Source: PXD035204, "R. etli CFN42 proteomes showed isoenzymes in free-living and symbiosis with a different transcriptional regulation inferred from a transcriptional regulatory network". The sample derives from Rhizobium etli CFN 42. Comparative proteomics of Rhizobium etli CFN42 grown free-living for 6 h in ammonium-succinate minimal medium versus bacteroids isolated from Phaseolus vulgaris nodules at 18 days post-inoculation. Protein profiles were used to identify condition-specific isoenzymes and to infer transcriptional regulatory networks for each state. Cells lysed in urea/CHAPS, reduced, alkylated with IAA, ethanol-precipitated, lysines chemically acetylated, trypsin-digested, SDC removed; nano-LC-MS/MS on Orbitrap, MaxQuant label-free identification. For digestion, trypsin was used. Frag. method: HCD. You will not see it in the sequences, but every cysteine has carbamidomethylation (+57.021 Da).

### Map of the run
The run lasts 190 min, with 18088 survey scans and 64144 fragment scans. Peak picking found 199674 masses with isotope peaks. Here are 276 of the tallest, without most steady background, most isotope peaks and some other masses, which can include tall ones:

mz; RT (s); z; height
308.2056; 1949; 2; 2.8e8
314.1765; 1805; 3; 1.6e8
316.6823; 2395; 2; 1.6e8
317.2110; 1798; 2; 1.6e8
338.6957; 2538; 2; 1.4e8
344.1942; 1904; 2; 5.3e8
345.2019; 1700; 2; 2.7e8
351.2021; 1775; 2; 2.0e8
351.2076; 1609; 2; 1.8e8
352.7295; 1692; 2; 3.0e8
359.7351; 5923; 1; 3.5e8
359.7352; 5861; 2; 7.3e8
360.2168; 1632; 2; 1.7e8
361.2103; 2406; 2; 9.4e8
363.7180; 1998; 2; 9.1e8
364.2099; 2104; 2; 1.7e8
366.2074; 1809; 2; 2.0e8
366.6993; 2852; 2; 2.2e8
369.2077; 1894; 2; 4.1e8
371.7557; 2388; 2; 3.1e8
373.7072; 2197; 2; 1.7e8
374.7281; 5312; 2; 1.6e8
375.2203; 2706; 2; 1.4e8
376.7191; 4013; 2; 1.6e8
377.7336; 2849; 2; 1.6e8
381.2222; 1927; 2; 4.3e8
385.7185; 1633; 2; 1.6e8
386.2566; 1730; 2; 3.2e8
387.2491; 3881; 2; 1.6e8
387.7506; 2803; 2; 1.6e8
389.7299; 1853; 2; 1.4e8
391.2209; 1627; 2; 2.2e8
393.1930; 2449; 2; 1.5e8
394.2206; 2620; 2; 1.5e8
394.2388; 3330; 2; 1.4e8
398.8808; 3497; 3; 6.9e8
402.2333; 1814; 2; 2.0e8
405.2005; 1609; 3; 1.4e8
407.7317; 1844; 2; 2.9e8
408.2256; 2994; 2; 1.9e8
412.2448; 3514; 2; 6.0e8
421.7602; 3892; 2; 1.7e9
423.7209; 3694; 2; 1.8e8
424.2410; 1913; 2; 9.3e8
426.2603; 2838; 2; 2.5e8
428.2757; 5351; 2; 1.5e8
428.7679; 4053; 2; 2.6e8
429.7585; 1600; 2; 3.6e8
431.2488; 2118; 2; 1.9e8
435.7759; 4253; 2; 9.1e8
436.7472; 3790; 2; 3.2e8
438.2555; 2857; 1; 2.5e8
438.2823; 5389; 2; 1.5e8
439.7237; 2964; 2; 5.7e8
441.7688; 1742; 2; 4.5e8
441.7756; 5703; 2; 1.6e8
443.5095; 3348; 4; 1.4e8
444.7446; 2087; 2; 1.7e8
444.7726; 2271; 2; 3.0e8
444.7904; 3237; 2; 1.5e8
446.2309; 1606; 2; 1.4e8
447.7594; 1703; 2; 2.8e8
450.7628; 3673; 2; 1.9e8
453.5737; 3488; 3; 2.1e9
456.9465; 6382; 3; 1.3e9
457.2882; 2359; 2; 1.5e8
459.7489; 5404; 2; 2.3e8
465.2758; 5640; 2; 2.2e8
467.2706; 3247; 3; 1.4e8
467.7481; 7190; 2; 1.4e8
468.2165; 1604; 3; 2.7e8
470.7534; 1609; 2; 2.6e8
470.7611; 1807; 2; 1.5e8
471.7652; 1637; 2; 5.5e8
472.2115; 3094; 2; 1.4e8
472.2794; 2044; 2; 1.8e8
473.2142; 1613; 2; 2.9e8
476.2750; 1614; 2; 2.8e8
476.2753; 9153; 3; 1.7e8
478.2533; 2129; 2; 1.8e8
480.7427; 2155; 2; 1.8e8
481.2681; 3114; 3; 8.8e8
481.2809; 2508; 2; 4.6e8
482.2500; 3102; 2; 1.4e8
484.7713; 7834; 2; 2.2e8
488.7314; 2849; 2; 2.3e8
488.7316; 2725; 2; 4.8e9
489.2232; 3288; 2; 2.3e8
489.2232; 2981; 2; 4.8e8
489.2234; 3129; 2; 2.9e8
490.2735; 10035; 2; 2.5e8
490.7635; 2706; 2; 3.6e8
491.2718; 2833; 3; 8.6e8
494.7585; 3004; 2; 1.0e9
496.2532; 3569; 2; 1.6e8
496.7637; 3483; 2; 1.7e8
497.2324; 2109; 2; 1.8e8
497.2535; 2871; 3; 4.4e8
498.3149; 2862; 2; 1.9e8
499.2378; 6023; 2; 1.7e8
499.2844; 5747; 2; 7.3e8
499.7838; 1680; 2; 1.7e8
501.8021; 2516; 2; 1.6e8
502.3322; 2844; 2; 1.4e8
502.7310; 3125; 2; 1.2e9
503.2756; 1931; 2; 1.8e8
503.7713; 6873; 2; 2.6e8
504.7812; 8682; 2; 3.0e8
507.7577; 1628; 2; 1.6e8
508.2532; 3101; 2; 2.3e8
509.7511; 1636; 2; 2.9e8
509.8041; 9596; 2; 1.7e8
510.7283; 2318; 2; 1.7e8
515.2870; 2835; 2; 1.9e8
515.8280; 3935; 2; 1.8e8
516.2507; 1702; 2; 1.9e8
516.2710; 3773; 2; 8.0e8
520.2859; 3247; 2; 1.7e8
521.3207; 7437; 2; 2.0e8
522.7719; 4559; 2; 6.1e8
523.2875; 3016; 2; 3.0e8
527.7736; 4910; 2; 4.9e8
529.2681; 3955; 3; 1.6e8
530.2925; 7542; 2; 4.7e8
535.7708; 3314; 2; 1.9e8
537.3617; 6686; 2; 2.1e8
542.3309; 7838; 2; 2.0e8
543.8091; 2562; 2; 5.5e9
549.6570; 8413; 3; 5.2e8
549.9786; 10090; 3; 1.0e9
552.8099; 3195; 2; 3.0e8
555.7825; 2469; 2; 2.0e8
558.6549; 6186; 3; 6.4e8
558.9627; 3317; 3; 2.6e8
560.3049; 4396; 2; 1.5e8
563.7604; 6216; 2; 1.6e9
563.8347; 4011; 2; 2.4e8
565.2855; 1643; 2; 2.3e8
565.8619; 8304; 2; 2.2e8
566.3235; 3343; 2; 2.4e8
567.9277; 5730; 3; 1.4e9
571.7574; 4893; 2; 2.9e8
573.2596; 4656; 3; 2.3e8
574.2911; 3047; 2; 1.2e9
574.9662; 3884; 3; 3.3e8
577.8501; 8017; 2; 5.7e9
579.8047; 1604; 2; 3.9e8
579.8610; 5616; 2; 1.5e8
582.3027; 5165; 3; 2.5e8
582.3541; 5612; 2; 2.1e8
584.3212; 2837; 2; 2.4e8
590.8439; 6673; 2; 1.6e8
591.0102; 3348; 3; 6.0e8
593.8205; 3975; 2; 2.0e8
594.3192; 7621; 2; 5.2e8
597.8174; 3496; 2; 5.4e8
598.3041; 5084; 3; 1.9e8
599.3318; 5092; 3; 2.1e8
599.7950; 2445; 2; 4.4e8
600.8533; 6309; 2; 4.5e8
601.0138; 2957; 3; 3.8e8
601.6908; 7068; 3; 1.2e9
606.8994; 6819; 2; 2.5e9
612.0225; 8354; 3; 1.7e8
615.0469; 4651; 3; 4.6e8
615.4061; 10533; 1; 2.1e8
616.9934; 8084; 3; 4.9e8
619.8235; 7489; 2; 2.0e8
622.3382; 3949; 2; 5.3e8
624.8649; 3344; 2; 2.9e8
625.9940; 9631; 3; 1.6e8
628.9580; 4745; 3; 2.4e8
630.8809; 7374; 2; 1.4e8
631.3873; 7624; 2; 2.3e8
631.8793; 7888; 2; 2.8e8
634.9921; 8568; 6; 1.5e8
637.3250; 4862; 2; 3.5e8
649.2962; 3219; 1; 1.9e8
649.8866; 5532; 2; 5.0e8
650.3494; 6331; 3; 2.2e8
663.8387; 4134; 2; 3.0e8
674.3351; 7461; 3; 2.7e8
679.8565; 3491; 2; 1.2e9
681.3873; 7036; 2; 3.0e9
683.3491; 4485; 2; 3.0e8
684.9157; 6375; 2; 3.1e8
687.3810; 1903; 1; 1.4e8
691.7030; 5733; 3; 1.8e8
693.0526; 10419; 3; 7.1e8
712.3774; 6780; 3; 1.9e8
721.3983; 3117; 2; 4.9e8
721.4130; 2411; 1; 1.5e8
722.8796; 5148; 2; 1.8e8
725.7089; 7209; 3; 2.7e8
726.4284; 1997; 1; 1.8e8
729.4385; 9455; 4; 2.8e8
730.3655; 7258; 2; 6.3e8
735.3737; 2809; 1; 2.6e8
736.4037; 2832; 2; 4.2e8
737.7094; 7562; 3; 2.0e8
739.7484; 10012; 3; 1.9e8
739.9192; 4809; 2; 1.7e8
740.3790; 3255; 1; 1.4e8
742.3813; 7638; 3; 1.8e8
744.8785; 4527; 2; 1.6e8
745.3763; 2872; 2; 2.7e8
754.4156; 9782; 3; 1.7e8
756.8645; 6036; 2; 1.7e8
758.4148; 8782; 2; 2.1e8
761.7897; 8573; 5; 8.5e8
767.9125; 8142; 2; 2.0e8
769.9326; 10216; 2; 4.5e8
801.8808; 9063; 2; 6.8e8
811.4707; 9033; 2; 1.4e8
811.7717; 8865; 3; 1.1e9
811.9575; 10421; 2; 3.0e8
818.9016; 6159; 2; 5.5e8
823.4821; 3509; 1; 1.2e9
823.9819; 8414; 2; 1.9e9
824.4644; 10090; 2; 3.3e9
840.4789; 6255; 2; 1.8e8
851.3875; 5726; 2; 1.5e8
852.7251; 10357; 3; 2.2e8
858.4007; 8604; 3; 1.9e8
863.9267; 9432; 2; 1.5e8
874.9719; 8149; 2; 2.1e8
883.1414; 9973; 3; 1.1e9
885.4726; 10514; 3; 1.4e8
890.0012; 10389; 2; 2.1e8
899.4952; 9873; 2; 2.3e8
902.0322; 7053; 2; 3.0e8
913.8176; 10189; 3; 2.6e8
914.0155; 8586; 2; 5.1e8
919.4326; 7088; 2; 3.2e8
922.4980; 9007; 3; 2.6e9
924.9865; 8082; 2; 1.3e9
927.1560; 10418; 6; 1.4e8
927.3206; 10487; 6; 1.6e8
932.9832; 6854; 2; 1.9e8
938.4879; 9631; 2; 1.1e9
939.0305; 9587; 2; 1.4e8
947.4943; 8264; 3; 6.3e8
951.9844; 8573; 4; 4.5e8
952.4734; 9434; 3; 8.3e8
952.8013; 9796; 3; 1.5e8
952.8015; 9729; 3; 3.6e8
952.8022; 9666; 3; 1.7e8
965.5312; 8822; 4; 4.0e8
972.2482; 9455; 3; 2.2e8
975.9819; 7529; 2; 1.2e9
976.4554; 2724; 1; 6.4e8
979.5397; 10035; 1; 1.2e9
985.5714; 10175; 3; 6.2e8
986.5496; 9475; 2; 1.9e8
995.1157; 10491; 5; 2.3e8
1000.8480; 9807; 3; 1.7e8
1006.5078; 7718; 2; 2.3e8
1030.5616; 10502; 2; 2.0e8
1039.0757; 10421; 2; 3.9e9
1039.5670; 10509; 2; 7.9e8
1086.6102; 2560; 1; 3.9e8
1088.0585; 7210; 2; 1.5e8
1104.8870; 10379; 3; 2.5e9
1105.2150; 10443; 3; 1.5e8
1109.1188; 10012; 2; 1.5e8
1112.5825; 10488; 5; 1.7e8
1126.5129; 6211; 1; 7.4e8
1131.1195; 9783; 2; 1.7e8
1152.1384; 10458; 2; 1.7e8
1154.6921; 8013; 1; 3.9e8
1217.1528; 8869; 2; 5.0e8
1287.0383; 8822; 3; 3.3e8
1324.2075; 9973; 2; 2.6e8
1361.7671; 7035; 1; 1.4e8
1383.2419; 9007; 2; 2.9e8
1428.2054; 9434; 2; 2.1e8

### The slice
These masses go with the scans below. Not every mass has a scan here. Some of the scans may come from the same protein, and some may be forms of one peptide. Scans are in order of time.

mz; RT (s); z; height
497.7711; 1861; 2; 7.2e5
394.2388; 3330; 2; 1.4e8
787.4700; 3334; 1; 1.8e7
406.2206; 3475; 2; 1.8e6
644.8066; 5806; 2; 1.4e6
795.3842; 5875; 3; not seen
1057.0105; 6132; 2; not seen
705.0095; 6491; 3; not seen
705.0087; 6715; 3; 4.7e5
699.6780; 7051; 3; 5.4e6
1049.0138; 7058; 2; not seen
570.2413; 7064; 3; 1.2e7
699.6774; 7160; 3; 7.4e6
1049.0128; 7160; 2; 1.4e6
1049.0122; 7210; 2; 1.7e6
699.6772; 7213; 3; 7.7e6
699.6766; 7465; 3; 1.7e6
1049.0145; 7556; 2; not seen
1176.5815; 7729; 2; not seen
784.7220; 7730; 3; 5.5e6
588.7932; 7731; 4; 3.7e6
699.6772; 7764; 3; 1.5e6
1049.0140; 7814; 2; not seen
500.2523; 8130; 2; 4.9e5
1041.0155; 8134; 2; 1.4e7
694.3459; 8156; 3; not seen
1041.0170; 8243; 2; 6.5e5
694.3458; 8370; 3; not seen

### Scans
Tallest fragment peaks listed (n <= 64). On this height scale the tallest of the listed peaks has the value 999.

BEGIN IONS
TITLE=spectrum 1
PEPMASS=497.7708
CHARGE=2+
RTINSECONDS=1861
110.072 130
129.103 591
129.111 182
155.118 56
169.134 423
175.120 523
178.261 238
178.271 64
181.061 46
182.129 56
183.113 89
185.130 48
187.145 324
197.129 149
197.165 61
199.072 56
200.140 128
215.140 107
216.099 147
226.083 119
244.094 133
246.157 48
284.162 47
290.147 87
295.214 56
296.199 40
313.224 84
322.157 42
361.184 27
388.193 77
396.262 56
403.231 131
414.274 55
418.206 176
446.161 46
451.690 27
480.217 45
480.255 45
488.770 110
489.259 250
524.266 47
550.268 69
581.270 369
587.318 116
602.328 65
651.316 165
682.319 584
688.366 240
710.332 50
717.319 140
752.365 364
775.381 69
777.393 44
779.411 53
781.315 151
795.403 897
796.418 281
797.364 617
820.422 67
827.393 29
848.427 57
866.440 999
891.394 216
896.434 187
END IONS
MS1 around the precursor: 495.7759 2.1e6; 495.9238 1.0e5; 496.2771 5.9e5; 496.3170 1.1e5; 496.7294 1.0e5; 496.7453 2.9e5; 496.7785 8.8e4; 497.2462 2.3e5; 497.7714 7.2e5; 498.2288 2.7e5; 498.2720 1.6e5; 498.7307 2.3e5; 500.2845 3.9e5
Fragment annotation: 175.120 y1, 290.147 y2, 361.184 y3, 418.206 y4, 581.270 y5, 682.319 y6, 795.403 y7, 866.440 y8, 200.140 b2, 313.224 b3, 414.274 b4, 820.422 b8, 777.393 y7-H2O, 848.427 y8-H2O, 182.129 b2-H2O, 183.113 b2-NH3, 295.214 b3-H2O, 296.199 b3-NH3, 396.262 b4-H2O, 688.366 b7-NH3, 488.770 precursor-H2O++, 489.259 precursor-NH3++, 185.130 int AL, 187.145 int LT-CO, 197.129 int LT-H2O, 215.140 int LT
ID: KALTYGADR 99%
Likely interfering peptide: NETTM[Oxidation]IDR/2 at m/z 498.23, with 244.094 b2, 403.231 y3, 550.268 y4, 651.316 y5, 752.365 y6

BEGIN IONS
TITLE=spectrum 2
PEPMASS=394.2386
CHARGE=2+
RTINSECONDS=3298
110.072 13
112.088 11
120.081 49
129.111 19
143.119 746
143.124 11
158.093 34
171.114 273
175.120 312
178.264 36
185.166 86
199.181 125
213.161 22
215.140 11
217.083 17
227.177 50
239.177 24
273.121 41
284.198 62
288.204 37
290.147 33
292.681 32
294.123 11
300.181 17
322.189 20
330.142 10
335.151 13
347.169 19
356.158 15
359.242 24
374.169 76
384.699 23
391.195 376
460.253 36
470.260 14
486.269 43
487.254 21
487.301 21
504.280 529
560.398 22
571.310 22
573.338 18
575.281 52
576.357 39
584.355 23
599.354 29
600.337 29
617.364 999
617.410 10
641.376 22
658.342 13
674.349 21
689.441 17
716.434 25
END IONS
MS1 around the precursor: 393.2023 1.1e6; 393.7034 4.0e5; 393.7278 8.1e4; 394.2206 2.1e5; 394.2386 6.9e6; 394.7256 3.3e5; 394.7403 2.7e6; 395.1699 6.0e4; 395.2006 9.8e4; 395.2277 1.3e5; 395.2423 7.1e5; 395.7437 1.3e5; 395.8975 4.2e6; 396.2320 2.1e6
Fragment annotation: 175.120 y1, 290.147 y2, 391.195 y3, 504.280 y4, 617.364 y5, 716.434 y6, 171.114 b2, 284.198 b3, 158.093 y1-NH3, 273.121 y2-NH3, 374.169 y3-NH3, 486.269 y4-H2O, 487.254 y4-NH3, 599.354 y5-H2O, 600.337 y5-NH3, 300.181 y5-H2O++, 143.119 a2, 185.166 int VL-CO, 199.181 int LL-CO, 213.161 int VL, 215.140 int LT, 217.083 int TD, 227.177 int LL, 112.088 immonium R-NH3
ID: AVLLTDR 99%

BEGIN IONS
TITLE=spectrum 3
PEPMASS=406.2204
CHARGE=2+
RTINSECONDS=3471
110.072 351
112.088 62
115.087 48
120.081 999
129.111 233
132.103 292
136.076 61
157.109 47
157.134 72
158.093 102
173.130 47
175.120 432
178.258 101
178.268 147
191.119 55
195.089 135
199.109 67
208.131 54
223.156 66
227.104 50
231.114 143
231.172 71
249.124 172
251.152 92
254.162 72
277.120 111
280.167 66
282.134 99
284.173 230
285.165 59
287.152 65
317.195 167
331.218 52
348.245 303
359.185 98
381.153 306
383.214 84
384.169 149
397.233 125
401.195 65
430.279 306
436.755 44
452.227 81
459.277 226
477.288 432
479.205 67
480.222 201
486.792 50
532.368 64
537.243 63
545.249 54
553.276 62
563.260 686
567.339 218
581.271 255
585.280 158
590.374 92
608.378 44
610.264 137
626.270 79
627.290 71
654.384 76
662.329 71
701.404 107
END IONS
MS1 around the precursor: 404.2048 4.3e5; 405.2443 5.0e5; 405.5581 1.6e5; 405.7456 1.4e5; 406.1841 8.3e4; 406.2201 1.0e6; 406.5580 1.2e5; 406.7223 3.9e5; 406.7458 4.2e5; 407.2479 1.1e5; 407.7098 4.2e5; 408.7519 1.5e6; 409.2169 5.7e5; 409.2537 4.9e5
Fragment annotation: 132.103 y1, 231.172 y2, 195.089 b2, 381.153 b4, 480.222 b5, 581.271 b6, 563.260 b6-H2O, 282.134 b6-H2O++, 662.329 b7-H2O, 452.227 a5, 553.276 a6, 110.072 immonium H
ID: HGGEVTVL 98%

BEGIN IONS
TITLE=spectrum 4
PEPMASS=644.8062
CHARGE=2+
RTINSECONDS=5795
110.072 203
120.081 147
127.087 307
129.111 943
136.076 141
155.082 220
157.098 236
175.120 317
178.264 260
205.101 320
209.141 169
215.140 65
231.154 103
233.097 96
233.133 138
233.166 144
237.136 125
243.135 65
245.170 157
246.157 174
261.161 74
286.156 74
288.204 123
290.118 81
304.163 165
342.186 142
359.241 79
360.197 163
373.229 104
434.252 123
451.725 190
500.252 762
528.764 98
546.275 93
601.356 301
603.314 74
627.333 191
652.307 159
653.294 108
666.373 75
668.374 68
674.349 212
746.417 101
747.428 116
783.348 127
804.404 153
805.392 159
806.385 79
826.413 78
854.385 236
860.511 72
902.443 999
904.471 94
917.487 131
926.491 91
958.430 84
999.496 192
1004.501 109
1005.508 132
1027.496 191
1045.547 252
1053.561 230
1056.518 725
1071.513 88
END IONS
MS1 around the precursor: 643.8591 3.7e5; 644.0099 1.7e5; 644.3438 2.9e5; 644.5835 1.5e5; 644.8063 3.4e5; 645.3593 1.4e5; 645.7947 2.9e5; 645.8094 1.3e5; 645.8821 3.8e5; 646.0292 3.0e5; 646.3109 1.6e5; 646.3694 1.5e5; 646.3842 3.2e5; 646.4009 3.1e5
Fragment annotation: 175.120 y1, 288.204 y2, 359.241 y3, 603.314 y5, 674.349 y6, 805.392 y7, 902.443 y8, 451.725 y8++, 999.496 y9, 500.252 y9++, 1056.518 y10, 528.764 y10++, 233.097 b2, 290.118 b3, 205.101 a2
ID: TMGPPMAEDALR 99%

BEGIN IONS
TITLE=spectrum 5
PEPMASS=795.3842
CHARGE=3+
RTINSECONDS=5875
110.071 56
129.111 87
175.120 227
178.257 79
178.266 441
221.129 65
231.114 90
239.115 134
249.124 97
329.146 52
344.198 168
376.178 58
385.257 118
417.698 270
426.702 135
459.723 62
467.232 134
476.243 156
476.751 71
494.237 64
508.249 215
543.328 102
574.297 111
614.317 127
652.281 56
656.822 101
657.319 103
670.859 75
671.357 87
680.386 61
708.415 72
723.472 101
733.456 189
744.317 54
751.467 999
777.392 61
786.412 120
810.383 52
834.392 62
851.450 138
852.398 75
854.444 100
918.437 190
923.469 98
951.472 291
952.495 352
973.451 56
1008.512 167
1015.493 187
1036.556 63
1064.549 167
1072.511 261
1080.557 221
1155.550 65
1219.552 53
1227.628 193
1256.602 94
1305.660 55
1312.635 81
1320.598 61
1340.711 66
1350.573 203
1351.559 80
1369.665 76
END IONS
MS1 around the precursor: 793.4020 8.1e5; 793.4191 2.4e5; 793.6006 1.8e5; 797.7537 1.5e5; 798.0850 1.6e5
Fragment annotation: 175.120 y1, 918.437 y8, 459.723 y8++, 1015.493 y9, 508.249 y9++, 1072.511 y10, 1219.552 y11, 1320.598 y12, 652.281 b6, 376.178 b7++, 852.398 b8, 426.702 b8++, 951.472 b9, 1064.549 b10, 1312.635 b12, 656.822 b12++, 1369.665 b13, 657.319 y6-NH3, 854.444 y8-CH4SO, 1008.512 y10-CH4SO, 1155.550 y11-CH4SO, 1256.602 y12-CH4SO, 834.392 b8-H2O, 417.698 b8-H2O++, 467.232 b9-H2O++, 574.297 b11-H2O++, 1305.660 b13-CH4SO, 923.469 a9, 1036.556 a10, 110.071 immonium H
ID: DRHGGEVTVLTM[Oxidation]GPPM[Oxidation]AEDALR 90%

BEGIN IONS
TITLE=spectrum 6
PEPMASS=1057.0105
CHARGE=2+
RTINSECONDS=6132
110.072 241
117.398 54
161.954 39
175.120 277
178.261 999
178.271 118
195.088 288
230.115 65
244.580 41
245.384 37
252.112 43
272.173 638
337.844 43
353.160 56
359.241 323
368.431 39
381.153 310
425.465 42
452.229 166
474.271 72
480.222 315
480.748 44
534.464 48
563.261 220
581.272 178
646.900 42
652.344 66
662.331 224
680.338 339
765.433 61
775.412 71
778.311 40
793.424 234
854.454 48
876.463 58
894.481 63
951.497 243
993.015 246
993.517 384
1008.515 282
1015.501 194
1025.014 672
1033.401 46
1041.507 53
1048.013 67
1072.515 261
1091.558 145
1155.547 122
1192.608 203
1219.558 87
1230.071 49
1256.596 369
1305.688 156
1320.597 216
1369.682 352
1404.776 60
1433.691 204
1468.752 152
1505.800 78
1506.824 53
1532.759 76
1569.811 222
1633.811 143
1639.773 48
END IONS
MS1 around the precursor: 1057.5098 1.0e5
Relative to scan 5, this peptide measures about 271.12 Da lighter. The peaks in common include that scan's y1, y9, y10, y11 and y12. Moved by the same mass: scan 5's b6 to 381.153 (b4 here), b8 to 581.272 (b6 here), b9 to 680.338 (b7 here), b10 to 793.424 (b8 here), b12 to 1041.507 (b10 here).
Fragment annotation: 175.120 y1, 359.241 y3, 474.271 y4, 1015.501 y9, 1072.515 y10, 1219.558 y11, 1320.597 y12, 1433.691 y13, 1532.759 y14, 1633.811 y15, 195.088 b2, 252.112 b3, 381.153 b4, 480.222 b5, 581.272 b6, 680.338 b7, 793.424 b8, 894.481 b9, 1041.507 b10, 1639.773 b16, 951.497 y9-CH4SO, 1008.515 y10-CH4SO, 1155.547 y11-CH4SO, 1256.596 y12-CH4SO, 1369.682 y13-CH4SO, 1468.752 y14-CH4SO, 1569.811 y15-CH4SO, 563.261 b6-H2O, 662.331 b7-H2O, 775.412 b8-H2O, 876.463 b9-H2O, 353.160 a4, 452.229 a5, 652.344 a7, 765.433 a8, 1025.014 precursor-CH4SO++, 1048.013 precursor-H2O++, 110.072 immonium H
ID: HGGEVTVLTM[Oxidation]GPPM[Oxidation]AEDALR 99%

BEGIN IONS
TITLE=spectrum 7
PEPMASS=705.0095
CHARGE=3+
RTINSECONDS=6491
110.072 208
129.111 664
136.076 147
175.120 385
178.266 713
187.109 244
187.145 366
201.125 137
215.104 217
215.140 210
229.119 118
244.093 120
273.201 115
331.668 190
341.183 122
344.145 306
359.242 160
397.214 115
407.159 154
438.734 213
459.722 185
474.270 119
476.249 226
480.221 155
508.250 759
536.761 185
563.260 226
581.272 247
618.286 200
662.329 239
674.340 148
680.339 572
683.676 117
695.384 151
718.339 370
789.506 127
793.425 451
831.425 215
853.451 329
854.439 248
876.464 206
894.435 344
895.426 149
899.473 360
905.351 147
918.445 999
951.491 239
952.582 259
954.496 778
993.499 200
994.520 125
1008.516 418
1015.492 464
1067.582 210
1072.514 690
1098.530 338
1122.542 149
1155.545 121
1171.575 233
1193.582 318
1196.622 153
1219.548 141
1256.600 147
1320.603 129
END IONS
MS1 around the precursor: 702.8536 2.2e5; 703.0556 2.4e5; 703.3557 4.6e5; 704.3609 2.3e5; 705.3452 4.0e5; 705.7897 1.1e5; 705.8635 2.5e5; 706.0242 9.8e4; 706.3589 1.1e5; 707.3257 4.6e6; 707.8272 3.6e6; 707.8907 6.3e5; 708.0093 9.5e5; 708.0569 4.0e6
Same neutral mass as scan 6, in a different charge state, but 6 min later. The peaks in common include scan 6's b8, y1, y3, y4, y9, y10, y11 and y12.
Fragment annotation: 175.120 y1, 359.242 y3, 474.270 y4, 918.445 y8, 459.722 y8++, 1015.492 y9, 508.250 y9++, 1072.514 y10, 536.761 y10++, 1219.548 y11, 1320.603 y12, 480.221 b5, 581.272 b6, 680.339 b7, 793.425 b8, 397.214 b8++, 1098.530 b11, 854.439 y8-CH4SO, 951.491 y9-CH4SO, 476.249 y9-CH4SO++, 1008.516 y10-CH4SO, 1155.545 y11-CH4SO, 1256.600 y12-CH4SO, 563.260 b6-H2O, 662.329 b7-H2O, 331.668 b7-H2O++, 876.464 b9-H2O, 438.734 b9-H2O++, 683.676 precursor-CH4SO+++, 187.145 int LT-CO, 201.125 int VT, 215.140 int LT, 229.119 int EV, 244.093 int GGE, 110.072 immonium H
ID: HGGEVTVLTM[Oxidation]GPPM[Oxidation]AEDALR 99%

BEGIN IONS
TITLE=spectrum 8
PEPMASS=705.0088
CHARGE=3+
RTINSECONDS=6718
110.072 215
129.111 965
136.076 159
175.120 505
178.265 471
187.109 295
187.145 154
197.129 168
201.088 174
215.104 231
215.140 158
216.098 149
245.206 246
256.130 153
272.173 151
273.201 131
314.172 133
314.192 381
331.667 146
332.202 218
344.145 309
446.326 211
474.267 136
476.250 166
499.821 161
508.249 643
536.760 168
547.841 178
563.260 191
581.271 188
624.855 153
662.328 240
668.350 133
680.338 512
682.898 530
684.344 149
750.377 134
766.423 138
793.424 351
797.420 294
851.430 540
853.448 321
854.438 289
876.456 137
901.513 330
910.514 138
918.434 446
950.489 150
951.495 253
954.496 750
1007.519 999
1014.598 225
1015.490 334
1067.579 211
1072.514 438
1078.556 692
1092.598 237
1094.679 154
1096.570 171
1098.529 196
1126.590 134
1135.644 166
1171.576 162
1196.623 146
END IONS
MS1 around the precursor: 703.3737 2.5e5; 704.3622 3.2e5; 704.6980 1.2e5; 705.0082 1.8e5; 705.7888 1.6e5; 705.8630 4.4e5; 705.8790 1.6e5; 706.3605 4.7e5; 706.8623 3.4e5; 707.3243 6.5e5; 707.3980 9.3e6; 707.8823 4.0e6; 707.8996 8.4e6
The same neutral mass as scan 6, at another charge, but 10 min later. Recurring here: scan 6's b6, b7, b8, y1, y4, y9 and y10.
Fragment annotation: 175.120 y1, 474.267 y4, 918.434 y8, 1015.490 y9, 508.249 y9++, 1072.514 y10, 536.760 y10++, 581.271 b6, 680.338 b7, 793.424 b8, 1098.529 b11, 854.438 y8-CH4SO, 951.495 y9-CH4SO, 476.250 y9-CH4SO++, 563.260 b6-H2O, 662.328 b7-H2O, 331.667 b7-H2O++, 876.456 b9-H2O, 110.072 immonium H
ID: HGGEVTVLTM[Oxidation]GPPM[Oxidation]AEDALR 90%

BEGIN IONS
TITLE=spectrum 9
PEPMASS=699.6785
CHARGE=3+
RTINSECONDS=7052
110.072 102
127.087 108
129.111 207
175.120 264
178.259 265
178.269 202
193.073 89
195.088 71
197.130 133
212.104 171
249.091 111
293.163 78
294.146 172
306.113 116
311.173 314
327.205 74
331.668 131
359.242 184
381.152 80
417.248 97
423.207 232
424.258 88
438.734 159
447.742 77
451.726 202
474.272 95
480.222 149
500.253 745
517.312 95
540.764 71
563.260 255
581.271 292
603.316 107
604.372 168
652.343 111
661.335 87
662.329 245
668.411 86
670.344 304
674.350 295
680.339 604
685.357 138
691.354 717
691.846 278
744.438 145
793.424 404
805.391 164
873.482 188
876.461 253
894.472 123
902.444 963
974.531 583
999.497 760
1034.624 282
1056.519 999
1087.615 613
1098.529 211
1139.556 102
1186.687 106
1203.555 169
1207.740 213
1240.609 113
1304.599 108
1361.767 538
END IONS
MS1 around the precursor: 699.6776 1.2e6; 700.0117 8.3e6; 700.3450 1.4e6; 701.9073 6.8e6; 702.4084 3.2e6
Relative to scan 8, this peptide measures about 15.99 Da lighter. The peaks in common include that scan's b6, b7, b8, b11, y1 and y4. Moved by the same mass, divided by the ion's charge: that scan's y8 to 902.444, y9 to 999.497, y9++ to 500.253, y10 to 1056.519.
Fragment annotation: 175.120 y1, 359.242 y3, 474.272 y4, 603.316 y5, 674.350 y6, 805.391 y7, 902.444 y8, 451.726 y8++, 999.497 y9, 500.253 y9++, 1056.519 y10, 1203.555 y11, 1304.599 y12, 195.088 b2, 381.152 b4, 480.222 b5, 581.271 b6, 680.339 b7, 793.424 b8, 894.472 b9, 447.742 b9++, 1098.529 b11, 1139.556 y11-CH4SO, 1240.609 y12-CH4SO, 563.260 b6-H2O, 662.329 b7-H2O, 331.668 b7-H2O++, 876.461 b9-H2O, 438.734 b9-H2O++, 540.764 b11-H2O++, 652.343 a7, 249.091 int TM[Oxidation], 306.113 int TM[Oxidation]G, 110.072 immonium H
ID: HGGEVTVLTM[Oxidation]GPPMAEDALR 99%

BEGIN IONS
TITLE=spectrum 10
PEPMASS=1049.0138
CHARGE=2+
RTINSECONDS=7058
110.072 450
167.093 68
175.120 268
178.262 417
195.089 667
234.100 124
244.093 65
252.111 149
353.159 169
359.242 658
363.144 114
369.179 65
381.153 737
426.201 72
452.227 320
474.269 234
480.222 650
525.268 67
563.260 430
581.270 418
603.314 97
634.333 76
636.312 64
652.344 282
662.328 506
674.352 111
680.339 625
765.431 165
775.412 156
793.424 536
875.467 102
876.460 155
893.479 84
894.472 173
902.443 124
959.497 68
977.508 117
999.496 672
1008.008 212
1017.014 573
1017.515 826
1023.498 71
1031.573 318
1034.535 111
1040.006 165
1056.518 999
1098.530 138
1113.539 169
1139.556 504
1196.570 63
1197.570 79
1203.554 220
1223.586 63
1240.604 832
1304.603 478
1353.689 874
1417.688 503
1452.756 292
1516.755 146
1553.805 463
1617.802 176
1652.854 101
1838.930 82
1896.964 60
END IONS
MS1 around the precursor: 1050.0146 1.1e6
Same neutral mass as scan 9, in a different charge state and at about the same time. The peaks in common include that scan's y4, y5, y6, y8, y9, y10, y11 and y12.
Fragment annotation: 175.120 y1, 359.242 y3, 474.269 y4, 603.314 y5, 674.352 y6, 902.443 y8, 999.496 y9, 1056.518 y10, 1203.554 y11, 1304.603 y12, 1417.688 y13, 1516.755 y14, 1617.802 y15, 195.089 b2, 252.111 b3, 381.153 b4, 480.222 b5, 581.270 b6, 680.339 b7, 793.424 b8, 894.472 b9, 1098.530 b11, 1139.556 y11-CH4SO, 1240.604 y12-CH4SO, 1353.689 y13-CH4SO, 1452.756 y14-CH4SO, 1553.805 y15-CH4SO, 1838.930 y18-CH4SO, 234.100 b3-H2O, 363.144 b4-H2O, 563.260 b6-H2O, 662.328 b7-H2O, 775.412 b8-H2O, 876.460 b9-H2O, 977.508 b10-CH4SO, 1023.498 b10-H2O, 1034.535 b11-CH4SO, 167.093 a2, 353.159 a4, 452.227 a5, 652.344 a7, 765.431 a8, 1017.014 precursor-CH4SO++, 1040.006 precursor-H2O++, 244.093 int GGE, 110.072 immonium H, 1017.515 precursor-CH4SO++ iso1
ID: HGGEVTVLTM[Oxidation]GPPMAEDALR 99%

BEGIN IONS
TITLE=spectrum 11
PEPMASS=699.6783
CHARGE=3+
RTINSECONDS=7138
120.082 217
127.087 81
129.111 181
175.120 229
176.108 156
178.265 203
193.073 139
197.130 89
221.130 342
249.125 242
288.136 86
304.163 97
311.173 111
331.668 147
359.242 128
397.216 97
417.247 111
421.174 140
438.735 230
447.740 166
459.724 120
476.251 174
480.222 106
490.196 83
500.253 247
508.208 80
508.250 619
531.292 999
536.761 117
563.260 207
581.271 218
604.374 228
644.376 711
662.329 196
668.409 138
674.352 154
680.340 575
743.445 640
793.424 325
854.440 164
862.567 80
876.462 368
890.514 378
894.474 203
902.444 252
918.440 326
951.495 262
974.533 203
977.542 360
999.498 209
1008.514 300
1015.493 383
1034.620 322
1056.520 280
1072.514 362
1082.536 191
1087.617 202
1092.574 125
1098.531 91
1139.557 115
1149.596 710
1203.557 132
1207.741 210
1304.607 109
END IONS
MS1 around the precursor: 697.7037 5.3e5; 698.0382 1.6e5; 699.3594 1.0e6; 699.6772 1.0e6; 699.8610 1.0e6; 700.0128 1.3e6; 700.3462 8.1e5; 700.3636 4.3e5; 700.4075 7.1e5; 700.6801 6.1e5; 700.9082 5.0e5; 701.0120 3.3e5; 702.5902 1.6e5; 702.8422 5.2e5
The same neutral mass as scan 10, at another charge. A modification may sit on another residue here, which would move the fragments between the two sites. The peaks in common include scan 10's b7, b8, b9, y1, y3, y6, y11 and y12.
Fragment annotation: 175.120 y1, 359.242 y3, 674.352 y6, 918.440 y8, 459.724 y8++, 1015.493 y9, 508.250 y9++, 1072.514 y10, 536.761 y10++, 1203.557 y11, 1304.607 y12, 480.222 b5, 581.271 b6, 680.340 b7, 793.424 b8, 397.216 b8++, 894.474 b9, 447.740 b9++, 1082.536 b11, 854.440 y8-CH4SO, 951.495 y9-CH4SO, 476.251 y9-CH4SO++, 1008.514 y10-CH4SO, 1139.557 y11-CH4SO, 563.260 b6-H2O, 662.329 b7-H2O, 331.668 b7-H2O++, 876.462 b9-H2O, 438.735 b9-H2O++
ID: HGGEVTVLTMGPPM[Oxidation]AEDALR 99%

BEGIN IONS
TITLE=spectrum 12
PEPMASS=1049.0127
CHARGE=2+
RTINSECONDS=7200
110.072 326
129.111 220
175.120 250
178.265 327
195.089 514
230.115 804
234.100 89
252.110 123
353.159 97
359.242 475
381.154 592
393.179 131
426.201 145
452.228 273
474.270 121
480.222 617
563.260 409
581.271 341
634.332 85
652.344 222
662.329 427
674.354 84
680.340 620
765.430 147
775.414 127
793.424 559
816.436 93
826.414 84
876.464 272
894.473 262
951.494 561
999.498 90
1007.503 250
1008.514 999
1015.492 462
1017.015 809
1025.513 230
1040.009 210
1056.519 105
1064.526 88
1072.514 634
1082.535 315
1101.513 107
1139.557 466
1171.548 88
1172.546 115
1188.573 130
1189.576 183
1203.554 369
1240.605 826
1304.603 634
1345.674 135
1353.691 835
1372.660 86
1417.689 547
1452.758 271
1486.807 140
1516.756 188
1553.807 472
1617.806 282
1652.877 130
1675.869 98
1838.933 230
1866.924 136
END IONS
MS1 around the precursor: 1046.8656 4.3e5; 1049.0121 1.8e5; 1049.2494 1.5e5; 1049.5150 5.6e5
The same precursor as scan 10, but 2 min later. A modification may sit on another residue here, which would move the fragments between the two sites. Shared peaks include that scan's y3, y4, y6, y11, y12, y13, y14 and y15.
Fragment annotation: 175.120 y1, 359.242 y3, 474.270 y4, 674.354 y6, 1015.492 y9, 1072.514 y10, 1203.554 y11, 1304.603 y12, 1417.689 y13, 1516.756 y14, 1617.806 y15, 195.089 b2, 252.110 b3, 381.154 b4, 480.222 b5, 581.271 b6, 680.340 b7, 793.424 b8, 894.473 b9, 1025.513 b10, 1082.535 b11, 951.494 y9-CH4SO, 1008.514 y10-CH4SO, 1139.557 y11-CH4SO, 1240.605 y12-CH4SO, 1353.691 y13-CH4SO, 1452.758 y14-CH4SO, 1553.807 y15-CH4SO, 1652.877 y16-CH4SO, 1838.933 y18-CH4SO, 234.100 b3-H2O, 563.260 b6-H2O, 662.329 b7-H2O, 775.414 b8-H2O, 876.464 b9-H2O, 1007.503 b10-H2O, 1064.526 b11-H2O, 353.159 a4, 452.228 a5, 652.344 a7, 765.430 a8, 1017.015 precursor-CH4SO++, 1040.009 precursor-H2O++, 110.072 immonium H
ID: HGGEVTVLTMGPPM[Oxidation]AEDALR 99%

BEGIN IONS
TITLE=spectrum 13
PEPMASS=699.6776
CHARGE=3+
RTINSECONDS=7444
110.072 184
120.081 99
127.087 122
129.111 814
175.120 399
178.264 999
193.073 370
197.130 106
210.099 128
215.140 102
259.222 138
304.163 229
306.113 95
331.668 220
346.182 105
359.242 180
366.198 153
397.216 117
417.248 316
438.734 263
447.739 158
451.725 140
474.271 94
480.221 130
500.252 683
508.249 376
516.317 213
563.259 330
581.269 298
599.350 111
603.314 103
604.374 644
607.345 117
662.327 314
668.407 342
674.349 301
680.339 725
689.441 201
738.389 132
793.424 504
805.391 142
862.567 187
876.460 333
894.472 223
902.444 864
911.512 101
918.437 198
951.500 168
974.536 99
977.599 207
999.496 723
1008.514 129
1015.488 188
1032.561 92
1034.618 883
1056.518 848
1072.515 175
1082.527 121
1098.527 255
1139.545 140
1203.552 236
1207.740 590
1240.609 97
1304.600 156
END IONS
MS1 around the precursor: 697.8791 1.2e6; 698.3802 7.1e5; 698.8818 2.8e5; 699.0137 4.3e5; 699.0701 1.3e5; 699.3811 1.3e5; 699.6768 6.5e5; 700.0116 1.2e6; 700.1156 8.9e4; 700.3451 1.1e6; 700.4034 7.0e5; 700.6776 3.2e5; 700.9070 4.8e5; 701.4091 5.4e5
Same neutral mass as scan 12, in a different charge state, but 4 min later. A modification may sit on another residue here, which would move the fragments between the two sites. The peaks in common include scan 12's b8, b9, y1, y3, y4, y6, y11 and y12.
Fragment annotation: 175.120 y1, 359.242 y3, 474.271 y4, 603.314 y5, 674.349 y6, 805.391 y7, 902.444 y8, 451.725 y8++, 999.496 y9, 500.252 y9++, 1056.518 y10, 1203.552 y11, 1304.600 y12, 480.221 b5, 581.269 b6, 680.339 b7, 793.424 b8, 397.216 b8++, 894.472 b9, 447.739 b9++, 1098.527 b11, 1240.609 y12-CH4SO, 563.259 b6-H2O, 662.327 b7-H2O, 331.668 b7-H2O++, 876.460 b9-H2O, 438.734 b9-H2O++, 197.130 int LT-H2O, 215.140 int LT, 306.113 int TM[Oxidation]G, 110.072 immonium H
ID: HGGEVTVLTM[Oxidation]GPPMAEDALR 99%

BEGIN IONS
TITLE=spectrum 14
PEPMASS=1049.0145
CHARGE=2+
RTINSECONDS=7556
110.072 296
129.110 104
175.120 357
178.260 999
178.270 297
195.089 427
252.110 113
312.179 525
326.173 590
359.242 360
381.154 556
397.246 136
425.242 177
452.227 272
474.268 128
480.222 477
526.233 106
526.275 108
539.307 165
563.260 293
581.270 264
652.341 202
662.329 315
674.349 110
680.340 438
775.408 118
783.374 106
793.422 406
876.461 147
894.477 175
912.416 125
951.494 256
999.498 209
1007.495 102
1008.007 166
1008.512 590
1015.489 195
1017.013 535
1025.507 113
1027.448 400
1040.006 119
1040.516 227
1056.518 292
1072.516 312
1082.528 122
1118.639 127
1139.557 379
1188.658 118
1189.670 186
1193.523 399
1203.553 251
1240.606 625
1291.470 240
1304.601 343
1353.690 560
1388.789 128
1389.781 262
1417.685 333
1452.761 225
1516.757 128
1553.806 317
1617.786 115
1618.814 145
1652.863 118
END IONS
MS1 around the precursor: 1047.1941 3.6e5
The same neutral mass as scan 9, in a different charge state, but 8 min later. A modification may sit on another residue here, which would move the fragments between the two sites. Recurring here: that scan's b8, b9, y1, y3, y4, y6, y11 and y12.
Fragment annotation: 175.120 y1, 359.242 y3, 474.268 y4, 674.349 y6, 1015.489 y9, 1072.516 y10, 1203.553 y11, 1304.601 y12, 1417.685 y13, 1516.757 y14, 1617.786 y15, 195.089 b2, 252.110 b3, 381.154 b4, 480.222 b5, 581.270 b6, 680.340 b7, 793.422 b8, 894.477 b9, 1025.507 b10, 1082.528 b11, 951.494 y9-CH4SO, 1008.512 y10-CH4SO, 1139.557 y11-CH4SO, 1240.606 y12-CH4SO, 1353.690 y13-CH4SO, 1452.761 y14-CH4SO, 1553.806 y15-CH4SO, 1652.863 y16-CH4SO, 563.260 b6-H2O, 662.329 b7-H2O, 775.408 b8-H2O, 876.461 b9-H2O, 1007.495 b10-H2O, 452.227 a5, 652.341 a7, 1017.013 precursor-CH4SO++, 1040.006 precursor-H2O++, 110.072 immonium H, 1040.516 precursor-H2O++ iso1
ID: HGGEVTVLTMGPPM[Oxidation]AEDALR 98%

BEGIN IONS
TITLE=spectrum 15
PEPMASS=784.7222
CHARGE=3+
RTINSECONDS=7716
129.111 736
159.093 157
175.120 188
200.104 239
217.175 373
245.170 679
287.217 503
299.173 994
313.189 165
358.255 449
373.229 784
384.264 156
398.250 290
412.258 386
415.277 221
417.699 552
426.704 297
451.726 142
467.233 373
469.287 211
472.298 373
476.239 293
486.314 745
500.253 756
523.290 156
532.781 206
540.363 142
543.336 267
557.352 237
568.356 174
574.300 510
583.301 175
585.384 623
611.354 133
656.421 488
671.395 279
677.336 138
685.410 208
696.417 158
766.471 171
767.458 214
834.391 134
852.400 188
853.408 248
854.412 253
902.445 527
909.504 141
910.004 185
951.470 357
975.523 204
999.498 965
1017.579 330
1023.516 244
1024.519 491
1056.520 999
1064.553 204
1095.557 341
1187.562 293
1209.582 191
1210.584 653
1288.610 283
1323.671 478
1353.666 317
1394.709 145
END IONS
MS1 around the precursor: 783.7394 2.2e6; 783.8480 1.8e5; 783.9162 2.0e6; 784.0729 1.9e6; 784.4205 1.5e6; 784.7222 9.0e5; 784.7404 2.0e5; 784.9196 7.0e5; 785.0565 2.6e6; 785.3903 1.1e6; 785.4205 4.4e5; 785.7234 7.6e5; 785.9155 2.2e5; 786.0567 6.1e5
Compared with scan 5, this peptide measures about 31.99 Da lighter. Recurring here: that scan's b8, b8++, b9, b10 and y1. Moved by the same mass: scan 5's y11 to 1187.562, y12 to 1288.610.
Fragment annotation: 175.120 y1, 902.445 y8, 451.726 y8++, 999.498 y9, 500.253 y9++, 1056.520 y10, 1187.562 y11, 1288.610 y12, 852.400 b8, 426.704 b8++, 951.470 b9, 476.239 b9++, 1064.553 b10, 532.781 b10++, 583.301 b11++, 1353.666 b13, 677.336 b13++, 834.391 b8-H2O, 417.699 b8-H2O++, 467.233 b9-H2O++, 574.300 b11-H2O++
ID: DRHGGEVTVLTMGPPMAEDALR 90%

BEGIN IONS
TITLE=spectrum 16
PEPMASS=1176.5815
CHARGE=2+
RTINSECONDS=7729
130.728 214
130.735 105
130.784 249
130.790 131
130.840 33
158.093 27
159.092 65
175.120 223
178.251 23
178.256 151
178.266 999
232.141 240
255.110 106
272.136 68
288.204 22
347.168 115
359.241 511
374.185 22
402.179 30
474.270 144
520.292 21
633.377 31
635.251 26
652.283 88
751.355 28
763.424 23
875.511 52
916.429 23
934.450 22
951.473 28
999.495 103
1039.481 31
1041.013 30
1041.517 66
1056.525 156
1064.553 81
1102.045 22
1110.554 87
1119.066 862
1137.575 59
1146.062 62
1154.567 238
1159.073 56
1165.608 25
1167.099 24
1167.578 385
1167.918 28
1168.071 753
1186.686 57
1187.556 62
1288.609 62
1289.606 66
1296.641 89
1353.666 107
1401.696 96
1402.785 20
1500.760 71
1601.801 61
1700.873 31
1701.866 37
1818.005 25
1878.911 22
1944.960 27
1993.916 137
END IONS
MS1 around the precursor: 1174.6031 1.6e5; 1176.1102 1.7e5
The same neutral mass as scan 15, in a different charge state and at about the same time. Recurring here: that scan's b9, b10, b13, y1, y9, y10, y11 and y12.
Fragment annotation: 175.120 y1, 288.204 y2, 359.241 y3, 474.270 y4, 999.495 y9, 1056.525 y10, 1187.556 y11, 1288.609 y12, 1401.696 y13, 1500.760 y14, 1601.801 y15, 1700.873 y16, 1041.013 y20++, 1119.066 y21++, 272.136 b2, 652.283 b6, 751.355 b7, 951.473 b9, 1064.553 b10, 1165.608 b11, 1296.641 b12, 1353.666 b13, 1878.911 b18, 1993.916 b19, 158.093 y1-NH3, 1039.481 y10-NH3, 1110.554 y21-NH3++, 255.110 b2-NH3, 635.251 b6-NH3, 934.450 b9-NH3, 1167.578 precursor-H2O++, 1168.071 precursor-NH3++, 1041.517 y20++ iso1, 1289.606 y12 iso1, 1701.866 y16 iso1
ID: DRHGGEVTVLTMGPPMAEDALR 99%

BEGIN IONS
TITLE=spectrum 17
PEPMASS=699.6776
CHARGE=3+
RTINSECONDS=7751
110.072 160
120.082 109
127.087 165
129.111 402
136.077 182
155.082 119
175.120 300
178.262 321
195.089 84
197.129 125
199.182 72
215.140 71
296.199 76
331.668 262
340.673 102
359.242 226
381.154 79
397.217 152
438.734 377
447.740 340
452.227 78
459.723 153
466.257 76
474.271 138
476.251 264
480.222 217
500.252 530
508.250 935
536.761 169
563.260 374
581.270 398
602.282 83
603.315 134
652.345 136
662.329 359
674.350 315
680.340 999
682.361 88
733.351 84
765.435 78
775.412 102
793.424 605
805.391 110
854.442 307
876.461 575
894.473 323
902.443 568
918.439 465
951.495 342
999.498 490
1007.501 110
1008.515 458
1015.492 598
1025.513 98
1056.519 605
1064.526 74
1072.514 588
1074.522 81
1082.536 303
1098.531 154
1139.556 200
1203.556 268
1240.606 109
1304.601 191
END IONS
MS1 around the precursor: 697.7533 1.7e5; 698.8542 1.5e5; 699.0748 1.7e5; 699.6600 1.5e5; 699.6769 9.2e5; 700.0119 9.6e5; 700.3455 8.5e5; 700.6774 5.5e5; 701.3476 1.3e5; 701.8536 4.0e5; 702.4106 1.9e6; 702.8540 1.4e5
The same precursor as scan 13, but 5 min later. A modification may sit on another residue here, which would move the fragments between the two sites. Recurring here: scan 13's b9++, y1, y3, y4, y5, y6, y11 and y12.
Fragment annotation: 175.120 y1, 359.242 y3, 474.271 y4, 603.315 y5, 674.350 y6, 918.439 y8, 459.723 y8++, 1015.492 y9, 508.250 y9++, 1072.514 y10, 536.761 y10++, 1203.556 y11, 602.282 y11++, 1304.601 y12, 195.089 b2, 381.154 b4, 480.222 b5, 581.270 b6, 680.340 b7, 340.673 b7++, 793.424 b8, 397.217 b8++, 894.473 b9, 447.740 b9++, 1025.513 b10, 1082.536 b11, 854.442 y8-CH4SO, 951.495 y9-CH4SO, 476.251 y9-CH4SO++, 1008.515 y10-CH4SO, 1139.556 y11-CH4SO, 1240.606 y12-CH4SO, 563.260 b6-H2O, 662.329 b7-H2O, 331.668 b7-H2O++, 775.412 b8-H2O, 876.461 b9-H2O, 438.734 b9-H2O++, 1007.501 b10-H2O, 1064.526 b11-H2O, 452.227 a5, 652.345 a7, 127.087 int GP-CO, 155.082 int GP, 197.129 int LT-H2O, 215.140 int LT, 110.072 immonium H
ID: HGGEVTVLTMGPPM[Oxidation]AEDALR 99%

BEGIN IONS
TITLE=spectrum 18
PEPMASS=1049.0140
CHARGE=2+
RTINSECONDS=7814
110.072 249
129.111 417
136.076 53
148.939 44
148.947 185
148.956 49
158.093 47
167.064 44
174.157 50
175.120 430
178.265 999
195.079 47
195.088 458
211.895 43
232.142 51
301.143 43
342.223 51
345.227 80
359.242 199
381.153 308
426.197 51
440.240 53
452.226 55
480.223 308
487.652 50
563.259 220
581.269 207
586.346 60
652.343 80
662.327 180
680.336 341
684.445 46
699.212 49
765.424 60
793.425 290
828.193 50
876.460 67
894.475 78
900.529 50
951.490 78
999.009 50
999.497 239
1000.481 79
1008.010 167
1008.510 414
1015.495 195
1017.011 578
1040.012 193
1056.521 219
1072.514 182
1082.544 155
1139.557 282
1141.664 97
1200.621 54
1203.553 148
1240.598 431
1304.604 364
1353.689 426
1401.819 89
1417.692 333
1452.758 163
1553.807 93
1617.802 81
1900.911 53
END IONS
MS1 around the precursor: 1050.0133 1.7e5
The same neutral mass as scan 9, at another charge, but 13 min later. A modification may sit on another residue here, which would move the fragments between the two sites. Shared peaks include scan 9's b6, b7, b8, b9, y1, y3, y11 and y12.
Fragment annotation: 175.120 y1, 359.242 y3, 1015.495 y9, 1072.514 y10, 1203.553 y11, 1304.604 y12, 1417.692 y13, 1617.802 y15, 195.088 b2, 381.153 b4, 480.223 b5, 581.269 b6, 680.336 b7, 793.425 b8, 894.475 b9, 1082.544 b11, 158.093 y1-NH3, 951.490 y9-CH4SO, 1008.510 y10-CH4SO, 1139.557 y11-CH4SO, 1240.598 y12-CH4SO, 1353.689 y13-CH4SO, 1452.758 y14-CH4SO, 1553.807 y15-CH4SO, 563.259 b6-H2O, 662.327 b7-H2O, 876.460 b9-H2O, 452.226 a5, 652.343 a7, 765.424 a8, 1017.011 precursor-CH4SO++, 1040.012 precursor-H2O++, 110.072 immonium H
ID: HGGEVTVLTMGPPM[Oxidation]AEDALR 90% / HGGEVTVLTM[Oxidation]GPPMAEDALR 5%
The site of the modification is ambiguous.

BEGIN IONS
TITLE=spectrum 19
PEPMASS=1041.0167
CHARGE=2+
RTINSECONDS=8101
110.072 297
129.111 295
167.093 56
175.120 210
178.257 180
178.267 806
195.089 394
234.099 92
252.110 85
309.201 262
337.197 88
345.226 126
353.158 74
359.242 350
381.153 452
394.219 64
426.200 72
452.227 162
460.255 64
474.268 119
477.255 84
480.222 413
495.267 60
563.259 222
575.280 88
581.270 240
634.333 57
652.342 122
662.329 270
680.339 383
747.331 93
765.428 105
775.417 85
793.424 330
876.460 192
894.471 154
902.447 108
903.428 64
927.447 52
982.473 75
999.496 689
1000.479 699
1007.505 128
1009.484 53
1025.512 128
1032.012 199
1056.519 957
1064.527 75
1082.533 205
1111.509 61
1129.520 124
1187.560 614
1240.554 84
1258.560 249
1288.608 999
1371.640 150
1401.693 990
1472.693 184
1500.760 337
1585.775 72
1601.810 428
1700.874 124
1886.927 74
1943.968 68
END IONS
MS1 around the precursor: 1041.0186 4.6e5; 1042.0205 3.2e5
Against scan 12, this peptide measures about 15.99 Da lighter. The peaks in common include that scan's b7, b8, b9, b10, b11, y1, y3 and y4. Shifted by that mass: scan 12's y9 to 999.496, y10 to 1056.519, y11 to 1187.560, y12 to 1288.608, y13 to 1401.693.
Fragment annotation: 175.120 y1, 359.242 y3, 474.268 y4, 902.447 y8, 999.496 y9, 1056.519 y10, 1187.560 y11, 1288.608 y12, 1401.693 y13, 1500.760 y14, 1601.810 y15, 1700.874 y16, 1886.927 y18, 1943.968 y19, 195.089 b2, 252.110 b3, 381.153 b4, 480.222 b5, 581.270 b6, 680.339 b7, 793.424 b8, 894.471 b9, 1025.512 b10, 1082.533 b11, 982.473 y9-NH3, 234.099 b3-H2O, 563.259 b6-H2O, 662.329 b7-H2O, 775.417 b8-H2O, 876.460 b9-H2O, 1007.505 b10-H2O, 1064.527 b11-H2O, 167.093 a2, 353.158 a4, 452.227 a5, 652.342 a7, 765.428 a8, 1032.012 precursor-H2O++, 110.072 immonium H
ID: HGGEVTVLTMGPPMAEDALR 99%

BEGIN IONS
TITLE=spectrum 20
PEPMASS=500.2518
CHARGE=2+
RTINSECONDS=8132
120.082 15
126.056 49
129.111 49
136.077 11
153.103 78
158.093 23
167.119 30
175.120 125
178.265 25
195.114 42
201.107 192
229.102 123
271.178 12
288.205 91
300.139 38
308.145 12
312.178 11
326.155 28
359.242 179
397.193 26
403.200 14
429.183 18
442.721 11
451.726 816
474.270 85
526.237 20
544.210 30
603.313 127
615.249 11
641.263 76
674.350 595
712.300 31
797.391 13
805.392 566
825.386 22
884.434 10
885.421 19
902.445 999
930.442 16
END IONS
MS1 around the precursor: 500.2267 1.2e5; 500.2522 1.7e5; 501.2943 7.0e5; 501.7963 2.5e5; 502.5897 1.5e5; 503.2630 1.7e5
Compared with scan 4, this peptide measures about 289.11 Da lighter. Shared peaks include scan 4's y1, y2, y3, y5, y6, y7, y8 and y8++.
Fragment annotation: 175.120 y1, 288.205 y2, 359.242 y3, 474.270 y4, 603.313 y5, 674.350 y6, 805.392 y7, 403.200 y7++, 902.445 y8, 451.726 y8++, 195.114 b2, 326.155 b3, 397.193 b4, 526.237 b5, 641.263 b6, 712.300 b7, 825.386 b8, 158.093 y1-NH3, 271.178 y2-NH3, 884.434 y8-H2O, 885.421 y8-NH3, 442.721 y8-H2O++, 308.145 b3-H2O, 167.119 a2, 797.391 a8, 201.107 int PM-CO, 229.102 int PM, 300.139 int PMA, 429.183 int PMAE, 544.210 int PMAED, 615.249 int PMAEDA
ID: PPMAEDALR 99%

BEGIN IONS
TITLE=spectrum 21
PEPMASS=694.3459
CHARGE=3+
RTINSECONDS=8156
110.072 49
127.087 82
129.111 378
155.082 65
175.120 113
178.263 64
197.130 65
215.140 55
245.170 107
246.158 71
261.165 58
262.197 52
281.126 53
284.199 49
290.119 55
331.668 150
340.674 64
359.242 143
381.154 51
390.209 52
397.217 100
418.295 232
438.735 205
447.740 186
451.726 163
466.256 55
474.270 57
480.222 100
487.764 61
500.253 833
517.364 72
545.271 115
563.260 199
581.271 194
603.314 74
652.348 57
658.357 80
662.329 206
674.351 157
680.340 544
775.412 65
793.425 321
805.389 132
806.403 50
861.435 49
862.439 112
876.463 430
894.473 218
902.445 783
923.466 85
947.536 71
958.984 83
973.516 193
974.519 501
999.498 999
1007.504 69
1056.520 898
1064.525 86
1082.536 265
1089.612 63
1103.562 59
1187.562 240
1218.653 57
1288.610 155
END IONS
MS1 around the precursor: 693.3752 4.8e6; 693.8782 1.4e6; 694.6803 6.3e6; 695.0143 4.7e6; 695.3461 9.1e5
Same neutral mass as scan 19, in a different charge state. The peaks in common include scan 19's y1, y3, y4, y8, y9, y10, y11 and y12.
Fragment annotation: 175.120 y1, 359.242 y3, 474.270 y4, 603.314 y5, 674.351 y6, 805.389 y7, 902.445 y8, 451.726 y8++, 999.498 y9, 500.253 y9++, 1056.520 y10, 1187.562 y11, 1288.610 y12, 381.154 b4, 480.222 b5, 581.271 b6, 680.340 b7, 340.674 b7++, 793.425 b8, 397.217 b8++, 894.473 b9, 447.740 b9++, 1082.536 b11, 563.260 b6-H2O, 662.329 b7-H2O, 331.668 b7-H2O++, 775.412 b8-H2O, 876.463 b9-H2O, 438.735 b9-H2O++, 1007.504 b10-H2O, 1064.525 b11-H2O, 652.348 a7, 127.087 int GP-CO, 155.082 int GP, 197.130 int LT-H2O, 215.140 int LT, 290.119 int TMG, 110.072 immonium H
ID: HGGEVTVLTMGPPMAEDALR 99%

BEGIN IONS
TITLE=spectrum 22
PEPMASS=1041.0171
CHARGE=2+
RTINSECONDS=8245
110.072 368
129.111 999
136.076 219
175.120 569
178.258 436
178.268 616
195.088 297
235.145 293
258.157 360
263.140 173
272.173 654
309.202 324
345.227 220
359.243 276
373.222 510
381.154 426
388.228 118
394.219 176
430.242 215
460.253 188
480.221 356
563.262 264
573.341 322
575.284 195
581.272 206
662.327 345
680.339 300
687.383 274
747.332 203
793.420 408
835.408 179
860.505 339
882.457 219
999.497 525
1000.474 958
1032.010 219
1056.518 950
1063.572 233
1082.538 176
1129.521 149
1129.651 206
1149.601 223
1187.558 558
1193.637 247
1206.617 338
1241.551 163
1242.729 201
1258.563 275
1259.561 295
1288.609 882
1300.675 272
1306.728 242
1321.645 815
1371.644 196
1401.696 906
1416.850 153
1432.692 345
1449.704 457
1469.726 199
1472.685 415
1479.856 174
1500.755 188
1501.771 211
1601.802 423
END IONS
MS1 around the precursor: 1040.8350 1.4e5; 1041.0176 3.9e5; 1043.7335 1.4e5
Same precursor as scan 19, but 2 min later. Recurring here: scan 19's y3, y9, y10, y11, y12, y13, y14 and y15.
Fragment annotation: 175.120 y1, 359.243 y3, 999.497 y9, 1056.518 y10, 1187.558 y11, 1288.609 y12, 1401.696 y13, 1500.755 y14, 1601.802 y15, 195.088 b2, 381.154 b4, 480.221 b5, 581.272 b6, 680.339 b7, 793.420 b8, 1082.538 b11, 563.262 b6-H2O, 662.327 b7-H2O, 1032.010 precursor-H2O++, 110.072 immonium H, 1501.771 y14 iso1
ID: HGGEVTVLTMGPPMAEDALR 99%

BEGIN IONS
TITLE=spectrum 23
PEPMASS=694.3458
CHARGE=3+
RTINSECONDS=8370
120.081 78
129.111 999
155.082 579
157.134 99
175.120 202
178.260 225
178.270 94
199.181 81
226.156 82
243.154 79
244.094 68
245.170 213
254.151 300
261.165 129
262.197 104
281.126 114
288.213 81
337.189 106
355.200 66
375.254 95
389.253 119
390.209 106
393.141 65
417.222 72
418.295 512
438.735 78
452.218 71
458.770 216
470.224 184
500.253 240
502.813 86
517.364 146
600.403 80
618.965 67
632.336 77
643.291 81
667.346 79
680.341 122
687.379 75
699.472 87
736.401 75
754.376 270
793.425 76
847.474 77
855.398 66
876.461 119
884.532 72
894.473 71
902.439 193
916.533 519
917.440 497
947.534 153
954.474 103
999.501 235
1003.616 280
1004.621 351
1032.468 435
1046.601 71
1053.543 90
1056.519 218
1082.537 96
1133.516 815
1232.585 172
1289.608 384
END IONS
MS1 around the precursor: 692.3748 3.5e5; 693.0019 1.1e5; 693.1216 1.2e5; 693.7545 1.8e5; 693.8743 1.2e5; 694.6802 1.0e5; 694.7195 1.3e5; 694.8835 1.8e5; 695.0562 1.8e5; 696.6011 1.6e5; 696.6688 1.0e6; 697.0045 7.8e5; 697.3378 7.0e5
Same precursor as scan 21, but 4 min later. Shared peaks include scan 21's b8, b9, b11, y1, y8, y9, y9++ and y10.
Fragment annotation: 175.120 y1, 902.439 y8, 999.501 y9, 500.253 y9++, 1056.519 y10, 680.341 b7, 793.425 b8, 894.473 b9, 1082.537 b11, 876.461 b9-H2O, 438.735 b9-H2O++
ID: HGGEVTVLTMGPPMAEDALR 90%

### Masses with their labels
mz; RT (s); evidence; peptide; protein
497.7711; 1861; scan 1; KALTYGADR; Protein FixA (Q8KIN8)
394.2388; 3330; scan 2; AVLLTDR; Protein FixA (Q8KIN8)
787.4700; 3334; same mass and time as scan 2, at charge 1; AVLLTDR; Protein FixA (Q8KIN8)
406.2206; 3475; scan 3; HGGEVTVL; Protein FixA (Q8KIN8)
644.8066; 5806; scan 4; TMGPPMAEDALR; Protein FixA (Q8KIN8)
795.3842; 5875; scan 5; DRHGGEVTVLTM[Oxidation]GPPM[Oxidation]AEDALR; Protein FixA (Q8KIN8)
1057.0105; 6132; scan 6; HGGEVTVLTM[Oxidation]GPPM[Oxidation]AEDALR; Protein FixA (Q8KIN8)
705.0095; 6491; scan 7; HGGEVTVLTM[Oxidation]GPPM[Oxidation]AEDALR; Protein FixA (Q8KIN8)
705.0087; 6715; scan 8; HGGEVTVLTM[Oxidation]GPPM[Oxidation]AEDALR; Protein FixA (Q8KIN8)
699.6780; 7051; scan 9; HGGEVTVLTM[Oxidation]GPPMAEDALR; Protein FixA (Q8KIN8)
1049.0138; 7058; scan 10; HGGEVTVLTM[Oxidation]GPPMAEDALR; Protein FixA (Q8KIN8)
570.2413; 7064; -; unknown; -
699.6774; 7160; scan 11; HGGEVTVLTMGPPM[Oxidation]AEDALR; Protein FixA (Q8KIN8)
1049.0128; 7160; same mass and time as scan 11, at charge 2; HGGEVTVLTMGPPM[Oxidation]AEDALR; Protein FixA (Q8KIN8)
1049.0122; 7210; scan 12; HGGEVTVLTMGPPM[Oxidation]AEDALR; Protein FixA (Q8KIN8)
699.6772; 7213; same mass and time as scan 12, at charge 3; HGGEVTVLTMGPPM[Oxidation]AEDALR; Protein FixA (Q8KIN8)
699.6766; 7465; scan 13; HGGEVTVLTM[Oxidation]GPPMAEDALR; Protein FixA (Q8KIN8)
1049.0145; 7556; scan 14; HGGEVTVLTMGPPM[Oxidation]AEDALR; Protein FixA (Q8KIN8)
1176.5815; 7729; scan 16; DRHGGEVTVLTMGPPMAEDALR; Protein FixA (Q8KIN8)
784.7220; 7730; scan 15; DRHGGEVTVLTMGPPMAEDALR; Protein FixA (Q8KIN8)
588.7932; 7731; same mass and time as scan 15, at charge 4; DRHGGEVTVLTMGPPMAEDALR; Protein FixA (Q8KIN8)
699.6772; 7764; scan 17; HGGEVTVLTMGPPM[Oxidation]AEDALR; Protein FixA (Q8KIN8)
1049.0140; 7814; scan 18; HGGEVTVLTMGPPM[Oxidation]AEDALR (site uncertain); Protein FixA (Q8KIN8)
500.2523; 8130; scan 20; PPMAEDALR; Protein FixA (Q8KIN8)
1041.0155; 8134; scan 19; HGGEVTVLTMGPPMAEDALR; Protein FixA (Q8KIN8)
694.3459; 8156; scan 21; HGGEVTVLTMGPPMAEDALR; Protein FixA (Q8KIN8)
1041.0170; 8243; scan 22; HGGEVTVLTMGPPMAEDALR; Protein FixA (Q8KIN8)
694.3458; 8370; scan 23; HGGEVTVLTMGPPMAEDALR; Protein FixA (Q8KIN8)

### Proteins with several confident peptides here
- Scans 1, 2, 3, 4, 5, 6, 7, 8, 9, 10, 11, 12, 13, 14, 15, 16, 17, 18, 19, 20, 21, 22 and 23: 7 peptides of Protein FixA (RHE_PD00224, Q8KIN8). These scans cover residues 50-87 of its 282 residues.